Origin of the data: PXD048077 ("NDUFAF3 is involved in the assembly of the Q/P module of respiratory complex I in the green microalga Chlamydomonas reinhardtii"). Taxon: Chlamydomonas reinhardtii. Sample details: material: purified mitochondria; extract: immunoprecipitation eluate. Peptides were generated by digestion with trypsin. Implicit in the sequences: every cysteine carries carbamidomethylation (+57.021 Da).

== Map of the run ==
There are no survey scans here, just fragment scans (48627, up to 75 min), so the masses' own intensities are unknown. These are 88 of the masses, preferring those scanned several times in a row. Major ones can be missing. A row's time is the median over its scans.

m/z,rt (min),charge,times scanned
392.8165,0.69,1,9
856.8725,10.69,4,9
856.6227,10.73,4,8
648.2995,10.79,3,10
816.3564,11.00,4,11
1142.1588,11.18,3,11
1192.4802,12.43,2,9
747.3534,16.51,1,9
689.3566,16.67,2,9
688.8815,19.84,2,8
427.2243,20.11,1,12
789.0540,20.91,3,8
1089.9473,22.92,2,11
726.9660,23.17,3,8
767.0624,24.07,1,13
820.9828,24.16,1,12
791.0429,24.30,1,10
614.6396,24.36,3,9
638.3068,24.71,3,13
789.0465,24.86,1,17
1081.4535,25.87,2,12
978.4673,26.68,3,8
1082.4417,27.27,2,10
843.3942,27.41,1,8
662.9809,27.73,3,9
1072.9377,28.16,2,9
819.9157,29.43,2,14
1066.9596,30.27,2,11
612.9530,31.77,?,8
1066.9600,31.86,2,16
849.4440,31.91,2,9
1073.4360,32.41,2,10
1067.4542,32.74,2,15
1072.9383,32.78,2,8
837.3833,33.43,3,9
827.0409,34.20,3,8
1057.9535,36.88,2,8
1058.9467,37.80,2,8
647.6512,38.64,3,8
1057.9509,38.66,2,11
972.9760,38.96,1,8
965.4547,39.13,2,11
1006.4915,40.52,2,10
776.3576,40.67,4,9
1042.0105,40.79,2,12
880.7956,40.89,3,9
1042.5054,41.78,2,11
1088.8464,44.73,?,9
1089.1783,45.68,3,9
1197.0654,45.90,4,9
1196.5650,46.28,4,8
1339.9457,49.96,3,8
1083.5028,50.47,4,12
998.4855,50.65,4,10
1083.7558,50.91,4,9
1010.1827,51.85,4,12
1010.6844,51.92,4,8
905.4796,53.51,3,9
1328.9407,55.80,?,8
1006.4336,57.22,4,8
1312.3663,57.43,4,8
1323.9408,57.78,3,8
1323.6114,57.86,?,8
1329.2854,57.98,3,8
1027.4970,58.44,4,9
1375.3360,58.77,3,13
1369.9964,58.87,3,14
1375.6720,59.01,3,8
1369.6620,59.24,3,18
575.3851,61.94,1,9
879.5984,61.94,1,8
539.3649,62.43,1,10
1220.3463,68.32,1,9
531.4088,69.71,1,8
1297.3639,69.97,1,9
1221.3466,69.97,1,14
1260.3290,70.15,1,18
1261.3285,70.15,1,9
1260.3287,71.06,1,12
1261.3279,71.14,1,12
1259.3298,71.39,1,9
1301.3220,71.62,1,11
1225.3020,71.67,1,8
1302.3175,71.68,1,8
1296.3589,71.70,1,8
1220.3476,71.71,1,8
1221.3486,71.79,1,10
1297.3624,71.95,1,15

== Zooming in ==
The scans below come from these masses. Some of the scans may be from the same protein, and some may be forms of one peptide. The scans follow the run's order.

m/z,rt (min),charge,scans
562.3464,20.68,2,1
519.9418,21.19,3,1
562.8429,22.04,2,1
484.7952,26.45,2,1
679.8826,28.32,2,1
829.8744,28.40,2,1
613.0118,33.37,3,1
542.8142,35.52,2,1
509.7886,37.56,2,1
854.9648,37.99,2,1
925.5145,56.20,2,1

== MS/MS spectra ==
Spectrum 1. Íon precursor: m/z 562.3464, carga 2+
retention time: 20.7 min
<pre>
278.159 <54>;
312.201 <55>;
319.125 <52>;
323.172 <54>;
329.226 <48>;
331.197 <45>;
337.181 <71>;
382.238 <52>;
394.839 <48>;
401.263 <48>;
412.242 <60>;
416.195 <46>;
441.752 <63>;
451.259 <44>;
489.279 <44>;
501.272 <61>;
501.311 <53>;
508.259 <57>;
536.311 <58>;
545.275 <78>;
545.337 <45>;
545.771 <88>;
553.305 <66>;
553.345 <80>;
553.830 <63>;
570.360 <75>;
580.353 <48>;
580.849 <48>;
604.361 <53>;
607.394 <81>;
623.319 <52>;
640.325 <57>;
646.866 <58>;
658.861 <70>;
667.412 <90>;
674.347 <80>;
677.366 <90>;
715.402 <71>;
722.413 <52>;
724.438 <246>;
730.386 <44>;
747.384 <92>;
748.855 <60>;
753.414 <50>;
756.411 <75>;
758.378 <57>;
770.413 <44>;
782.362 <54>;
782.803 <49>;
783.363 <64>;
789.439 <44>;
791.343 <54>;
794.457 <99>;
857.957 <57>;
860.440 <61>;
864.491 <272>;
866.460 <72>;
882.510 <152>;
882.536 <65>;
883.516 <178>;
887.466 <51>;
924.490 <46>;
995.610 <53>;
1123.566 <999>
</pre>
Matched peaks: 570.360 (y6+); 667.412 (y7+ +P); 724.438 (y8+ +G); 882.510 (y10+ +SA); 441.752 (y10++); 722.413 (b8+); 864.491 (b10+ +AA); 382.238 (b4-H2O+); 536.311 (b6-H2O+); 553.345 (prec-H2O++); 553.830 (prec-NH3++); 323.172 (internal AGPP)
Ranked matches:
- KLSAGPPAAAKL (confidence 99%)
Source protein: Uncharacterized protein (CHLRE_16g695050v5, A0A2K3CS97)

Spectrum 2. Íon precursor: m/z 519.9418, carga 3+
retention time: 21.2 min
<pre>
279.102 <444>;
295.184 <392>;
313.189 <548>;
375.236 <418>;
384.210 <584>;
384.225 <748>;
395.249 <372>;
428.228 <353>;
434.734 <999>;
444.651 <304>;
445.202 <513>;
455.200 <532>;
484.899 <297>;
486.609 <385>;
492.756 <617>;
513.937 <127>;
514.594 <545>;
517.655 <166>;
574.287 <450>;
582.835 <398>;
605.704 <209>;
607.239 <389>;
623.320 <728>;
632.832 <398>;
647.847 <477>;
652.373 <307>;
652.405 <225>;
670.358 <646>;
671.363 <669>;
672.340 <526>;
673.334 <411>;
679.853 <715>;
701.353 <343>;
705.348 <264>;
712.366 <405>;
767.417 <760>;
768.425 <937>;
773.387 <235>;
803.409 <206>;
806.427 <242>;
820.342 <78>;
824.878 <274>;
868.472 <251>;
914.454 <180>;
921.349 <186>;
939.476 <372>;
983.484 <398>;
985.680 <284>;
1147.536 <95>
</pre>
Matched peaks: 375.236 (y3+ +VTR); 670.358 (y6+ +ASH); 767.417 (y7+ +P); 384.210 (y7++); 868.472 (y8+ +T); 434.734 (y8++); 983.484 (y9+ +D); 623.320 (y11++ +VY); 679.853 (y12++ +L); 313.189 (b3+ +QAL); 672.340 (b6-H2O+); 773.387 (b7-H2O+); 632.832 (b12-H2O++); 513.937 (prec-H2O+++)
Ranked matches:
- QALVYDTPASHVTR (confidence 99%)
Source protein: GTPase Der (CHLRE_03g172250v5, A0A2K3DX45)

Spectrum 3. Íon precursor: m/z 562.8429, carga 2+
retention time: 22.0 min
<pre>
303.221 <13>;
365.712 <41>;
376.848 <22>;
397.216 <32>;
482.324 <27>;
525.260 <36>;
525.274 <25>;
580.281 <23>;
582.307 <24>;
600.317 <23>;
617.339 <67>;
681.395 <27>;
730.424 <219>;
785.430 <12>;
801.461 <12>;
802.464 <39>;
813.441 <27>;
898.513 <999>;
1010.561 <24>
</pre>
Matched peaks: 617.339 (y5+); 730.424 (y6+ +L); 365.712 (y6++); 801.461 (y7+ +A); 898.513 (y8+ +P); 600.317 (y5-NH3+)
Ranked matches:
- LIPALNEAKR (confidence 90%)
Source protein: Uncharacterized protein (CHLRE_16g695050v5, A0A2K3CS97)

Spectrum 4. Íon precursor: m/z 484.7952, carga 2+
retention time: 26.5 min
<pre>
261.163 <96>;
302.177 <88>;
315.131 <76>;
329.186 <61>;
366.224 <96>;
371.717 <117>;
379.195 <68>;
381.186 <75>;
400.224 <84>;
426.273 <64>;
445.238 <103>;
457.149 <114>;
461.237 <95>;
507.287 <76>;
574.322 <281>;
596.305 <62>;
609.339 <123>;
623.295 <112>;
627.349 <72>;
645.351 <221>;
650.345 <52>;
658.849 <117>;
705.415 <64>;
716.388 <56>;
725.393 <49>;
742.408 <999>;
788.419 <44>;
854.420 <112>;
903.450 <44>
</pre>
Relative to scan 3, this peptide measures about 156.10 Da lighter. Moved by the same mass: scan 3's y5+ to 461.237 (y4+ here), y6+ to 574.322 (y5+ here), y7+ to 645.351 (y6+ here), y8+ to 742.408 (y7+ here).
Matched peaks: 461.237 (y4+); 574.322 (y5+ +L); 645.351 (y6+ +A); 742.408 (y7+ +P); 329.186 (y3-H2O+); 627.349 (y6-H2O+); 725.393 (y7-NH3+); 315.131 (internal NEA); 596.305 (internal PALNEA)
Ranked matches:
- LIPALNEAK (confidence 99%)
Source protein: Uncharacterized protein (CHLRE_16g695050v5, A0A2K3CS97)

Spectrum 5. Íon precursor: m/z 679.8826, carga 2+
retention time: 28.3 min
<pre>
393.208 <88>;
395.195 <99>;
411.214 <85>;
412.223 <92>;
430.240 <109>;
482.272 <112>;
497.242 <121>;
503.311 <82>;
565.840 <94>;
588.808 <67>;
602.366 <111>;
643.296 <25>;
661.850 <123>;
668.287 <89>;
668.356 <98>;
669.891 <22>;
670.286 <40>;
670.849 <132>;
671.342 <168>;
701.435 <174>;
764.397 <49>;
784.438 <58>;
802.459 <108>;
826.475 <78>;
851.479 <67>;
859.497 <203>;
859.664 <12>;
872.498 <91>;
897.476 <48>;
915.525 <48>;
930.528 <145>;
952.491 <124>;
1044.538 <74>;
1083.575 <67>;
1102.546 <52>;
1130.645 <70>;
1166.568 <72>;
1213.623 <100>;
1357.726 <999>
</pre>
Matched peaks: 602.366 (y5+); 701.435 (y6+ +V); 859.497 (y8+ +GT); 930.528 (y9+ +A); 1130.645 (y11+ +SL); 565.840 (y11++)
Ranked matches:
- EVSLAGTVLREGK (confidence 80%)
Source protein: GTPase Der (CHLRE_03g172250v5, A0A2K3DX45), if the peptide is right

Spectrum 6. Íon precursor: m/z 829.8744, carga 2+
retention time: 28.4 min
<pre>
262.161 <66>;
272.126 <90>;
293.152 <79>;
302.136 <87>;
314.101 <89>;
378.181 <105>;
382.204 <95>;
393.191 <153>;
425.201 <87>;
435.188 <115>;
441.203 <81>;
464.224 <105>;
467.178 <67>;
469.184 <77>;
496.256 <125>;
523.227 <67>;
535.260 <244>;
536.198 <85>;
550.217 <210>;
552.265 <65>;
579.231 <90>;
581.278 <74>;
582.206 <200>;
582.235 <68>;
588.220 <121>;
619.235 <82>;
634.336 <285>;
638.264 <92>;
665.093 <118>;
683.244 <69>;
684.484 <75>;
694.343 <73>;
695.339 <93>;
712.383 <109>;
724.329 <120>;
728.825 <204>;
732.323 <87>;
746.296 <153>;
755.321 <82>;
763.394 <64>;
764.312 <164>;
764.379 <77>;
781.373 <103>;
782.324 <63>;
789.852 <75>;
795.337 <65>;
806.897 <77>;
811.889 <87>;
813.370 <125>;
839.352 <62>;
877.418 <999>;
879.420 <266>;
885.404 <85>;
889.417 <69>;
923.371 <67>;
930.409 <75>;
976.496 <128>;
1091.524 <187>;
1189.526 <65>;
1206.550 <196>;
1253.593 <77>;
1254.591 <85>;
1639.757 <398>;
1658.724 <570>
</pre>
Matched peaks: 393.191 (y3+ +MSR); 464.224 (y4+ +A); 535.260 (y5+ +A); 634.336 (y6+ +V); 877.418 (y9+ +GGE); 976.496 (y10+ +V); 1091.524 (y11+ +D); 1206.550 (y12+ +D); 728.825 (y14++ +SY); 683.244 (b6+); 782.324 (b7+ +V); 839.352 (b8+ +G); 1189.526 (y12-NH3+); 272.126 (b3-H2O+); 435.188 (b4-H2O+); 550.217 (b5-H2O+); 764.312 (b7-H2O+); 467.178 (internal TSYD)
Ranked matches:
- TTSYDDVGGEVAAMSR (confidence 99%)
Source protein: GTPase Der (CHLRE_03g172250v5, A0A2K3DX45)

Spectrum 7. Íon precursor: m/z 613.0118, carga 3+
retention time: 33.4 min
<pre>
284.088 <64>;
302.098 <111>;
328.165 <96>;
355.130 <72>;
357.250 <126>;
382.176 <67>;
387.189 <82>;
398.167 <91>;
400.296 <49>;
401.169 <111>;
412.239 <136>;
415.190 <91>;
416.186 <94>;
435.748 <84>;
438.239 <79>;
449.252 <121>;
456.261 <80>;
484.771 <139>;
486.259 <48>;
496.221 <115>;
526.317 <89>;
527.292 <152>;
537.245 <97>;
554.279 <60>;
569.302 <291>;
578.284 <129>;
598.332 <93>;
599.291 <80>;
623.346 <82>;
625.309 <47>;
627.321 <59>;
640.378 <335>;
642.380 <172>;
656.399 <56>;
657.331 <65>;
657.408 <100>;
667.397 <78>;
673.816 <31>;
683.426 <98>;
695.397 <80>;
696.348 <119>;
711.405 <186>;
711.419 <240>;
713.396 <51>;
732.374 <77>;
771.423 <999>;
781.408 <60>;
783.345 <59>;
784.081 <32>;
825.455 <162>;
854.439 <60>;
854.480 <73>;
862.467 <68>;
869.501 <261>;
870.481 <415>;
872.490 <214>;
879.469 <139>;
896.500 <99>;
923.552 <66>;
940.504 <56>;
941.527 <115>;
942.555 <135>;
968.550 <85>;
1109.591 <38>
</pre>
Matched peaks: 357.250 (y3+ +LPK); 656.399 (y6+ +DAL); 771.423 (y7+ +D); 870.481 (y8+ +V); 435.748 (y8++); 941.527 (y9+ +A); 456.261 (b4+); 527.292 (b5+ +A); 640.378 (b6+ +L); 711.419 (b7+ +A); 825.455 (b8+ +N); 896.500 (b9+ +A); 1109.591 (y11-NH3+); 438.239 (b4-H2O+); 623.346 (b6-NH3+); 879.469 (b9-NH3+); 732.374 (b15-NH3++); 302.098 (internal DDA); 401.169 (internal AVDD)
Ranked matches:
- KQQAALANAAVDDALLPK (confidence 99%)
Source protein: GTPase Der (CHLRE_03g172250v5, A0A2K3DX45)

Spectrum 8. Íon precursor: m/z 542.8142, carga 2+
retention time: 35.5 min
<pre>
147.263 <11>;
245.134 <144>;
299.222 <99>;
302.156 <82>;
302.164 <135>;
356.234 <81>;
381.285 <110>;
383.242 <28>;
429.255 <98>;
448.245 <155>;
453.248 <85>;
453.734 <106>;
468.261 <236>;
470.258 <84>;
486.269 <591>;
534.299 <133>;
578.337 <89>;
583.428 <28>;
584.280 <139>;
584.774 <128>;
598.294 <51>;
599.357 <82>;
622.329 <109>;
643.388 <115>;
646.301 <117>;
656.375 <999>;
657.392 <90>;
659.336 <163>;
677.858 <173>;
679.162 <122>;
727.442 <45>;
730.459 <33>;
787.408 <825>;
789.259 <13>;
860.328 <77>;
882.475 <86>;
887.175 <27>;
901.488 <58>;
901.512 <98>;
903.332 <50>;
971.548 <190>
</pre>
Matched peaks: 656.375 (y7+); 787.408 (y8+ +M); 971.548 (y10+ +AI); 429.255 (b4+); 486.269 (b5+ +G); 599.357 (b6+ +L); 468.261 (b5-H2O+); 534.299 (prec-NH3++); 245.134 (internal IM); 302.156 (internal IMG)
Ranked matches:
- LAIMGLPNAGK (confidence 99%)
Source protein: GTPase Der (CHLRE_03g172250v5, A0A2K3DX45)

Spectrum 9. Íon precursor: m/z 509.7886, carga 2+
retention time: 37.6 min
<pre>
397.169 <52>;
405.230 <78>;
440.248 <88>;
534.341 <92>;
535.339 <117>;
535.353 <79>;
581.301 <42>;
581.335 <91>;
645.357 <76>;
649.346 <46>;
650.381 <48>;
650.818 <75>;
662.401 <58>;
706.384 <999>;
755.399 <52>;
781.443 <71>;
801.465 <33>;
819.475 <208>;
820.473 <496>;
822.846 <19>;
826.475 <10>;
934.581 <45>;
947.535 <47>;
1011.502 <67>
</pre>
Matched peaks: 534.341 (y4+); 706.384 (y6+ +GD); 819.475 (y7+ +L); 947.535 (y8+ +Q); 801.465 (y7-H2O+); 581.301 (b6-NH3+)
Ranked matches:
- AQLGDLVFR (confidence 90%)
Source protein: GTPase Der (CHLRE_03g172250v5, A0A2K3DX45)

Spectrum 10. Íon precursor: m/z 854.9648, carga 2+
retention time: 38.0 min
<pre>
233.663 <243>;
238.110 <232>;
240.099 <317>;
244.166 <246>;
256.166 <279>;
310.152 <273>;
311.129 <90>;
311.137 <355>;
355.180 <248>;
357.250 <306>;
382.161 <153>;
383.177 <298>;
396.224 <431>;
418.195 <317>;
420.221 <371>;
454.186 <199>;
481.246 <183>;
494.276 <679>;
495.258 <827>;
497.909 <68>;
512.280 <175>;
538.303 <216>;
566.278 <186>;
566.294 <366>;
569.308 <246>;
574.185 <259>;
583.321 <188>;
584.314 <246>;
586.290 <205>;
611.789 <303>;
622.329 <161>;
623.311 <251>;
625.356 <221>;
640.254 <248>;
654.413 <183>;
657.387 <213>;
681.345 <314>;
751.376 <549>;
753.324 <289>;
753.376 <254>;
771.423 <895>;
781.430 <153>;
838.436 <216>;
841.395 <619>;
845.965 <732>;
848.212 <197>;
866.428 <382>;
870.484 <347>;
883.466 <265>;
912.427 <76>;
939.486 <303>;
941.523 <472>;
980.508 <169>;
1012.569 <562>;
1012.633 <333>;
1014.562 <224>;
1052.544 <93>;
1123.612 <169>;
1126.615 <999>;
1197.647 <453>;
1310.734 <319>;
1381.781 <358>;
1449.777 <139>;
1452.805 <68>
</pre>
Relative to scan 7, the neutral mass is about 128.10 Da lighter. The peaks in common include scan 7's y3+, y7+ and y9+. Shifted by that mass: scan 7's b6+ to 512.280 (b5+ here), b7+ to 583.321 (b6+ here).
Matched peaks: 244.166 (y2+ +PK); 357.250 (y3+ +L); 771.423 (y7+); 941.523 (y9+ +AV); 1012.569 (y10+ +A); 1126.615 (y11+ +N); 1197.647 (y12+ +A); 1310.734 (y13+ +L); 1381.781 (y14+ +A); 1452.805 (y15+ +A); 512.280 (b5+); 583.321 (b6+ +A); 240.099 (b2-NH3+); 310.152 (b3-H2O+); 311.137 (b3-NH3+); 494.276 (b5-H2O+); 495.258 (b5-NH3+); 566.294 (b6-NH3+); 751.376 (b8-NH3+); 845.965 (prec-H2O++); 256.166 (internal AAL)
Ranked matches:
- QQAALANAAVDDALLPK (confidence 99%)
Source protein: GTPase Der (CHLRE_03g172250v5, A0A2K3DX45)

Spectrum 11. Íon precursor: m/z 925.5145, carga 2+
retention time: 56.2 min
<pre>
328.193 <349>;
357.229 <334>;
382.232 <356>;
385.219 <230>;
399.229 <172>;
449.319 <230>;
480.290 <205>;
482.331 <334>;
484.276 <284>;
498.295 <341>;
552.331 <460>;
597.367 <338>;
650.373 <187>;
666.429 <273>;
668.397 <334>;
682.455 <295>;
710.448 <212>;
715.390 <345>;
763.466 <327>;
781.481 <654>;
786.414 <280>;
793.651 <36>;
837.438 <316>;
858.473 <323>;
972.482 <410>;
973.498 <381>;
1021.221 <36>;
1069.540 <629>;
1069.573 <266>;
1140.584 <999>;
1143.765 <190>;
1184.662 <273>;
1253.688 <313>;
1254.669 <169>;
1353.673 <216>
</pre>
Matched peaks: 715.390 (y7+); 786.414 (y8+ +A); 972.482 (y10+ +DA); 1069.540 (y11+ +P); 1140.584 (y12+ +A); 1253.688 (y13+ +L); 498.295 (b5+); 597.367 (b6+ +V); 710.448 (b7+ +L); 781.481 (b8+ +A); 480.290 (b5-H2O+); 763.466 (b8-H2O+)
Ranked matches:
- LGLVDVLAPDAAGLMPAAR (confidence 90%)
Source protein: Uncharacterized protein (CHLRE_16g695050v5, A0A2K3CS97)

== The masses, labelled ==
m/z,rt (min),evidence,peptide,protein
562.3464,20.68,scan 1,KLSAGPPAAAKL,Uncharacterized protein (A0A2K3CS97)
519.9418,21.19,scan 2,QALVYDTPASHVTR,GTPase Der (A0A2K3DX45)
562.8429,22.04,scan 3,LIPALNEAKR,Uncharacterized protein (A0A2K3CS97)
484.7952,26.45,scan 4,LIPALNEAK,Uncharacterized protein (A0A2K3CS97)
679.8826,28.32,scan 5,EVSLAGTVLREGK (uncertain),"GTPase Der (A0A2K3DX45), if the peptide is right"
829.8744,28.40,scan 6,TTSYDDVGGEVAAMSR,GTPase Der (A0A2K3DX45)
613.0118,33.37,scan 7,KQQAALANAAVDDALLPK,GTPase Der (A0A2K3DX45)
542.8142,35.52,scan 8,LAIMGLPNAGK,GTPase Der (A0A2K3DX45)
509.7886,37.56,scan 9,AQLGDLVFR,GTPase Der (A0A2K3DX45)
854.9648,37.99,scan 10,QQAALANAAVDDALLPK,GTPase Der (A0A2K3DX45)
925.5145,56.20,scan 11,LGLVDVLAPDAAGLMPAAR,Uncharacterized protein (A0A2K3CS97)

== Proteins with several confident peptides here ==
- Scans 1, 3, 4 and 11: 4 peptides of Uncharacterized protein (CHLRE_16g695050v5, A0A2K3CS97). These scans cover residues 177-195, 570-579 and 723-734 of its 734 residues.
- Scans 2, 6, 7, 8, 9 and 10: 6 peptides of GTPase Der (CHLRE_03g172250v5, A0A2K3DX45). These scans cover residues 81-98, 121-134, 141-149, 365-375 and 426-441 of its 1046 residues. Scan 5 may belong here too.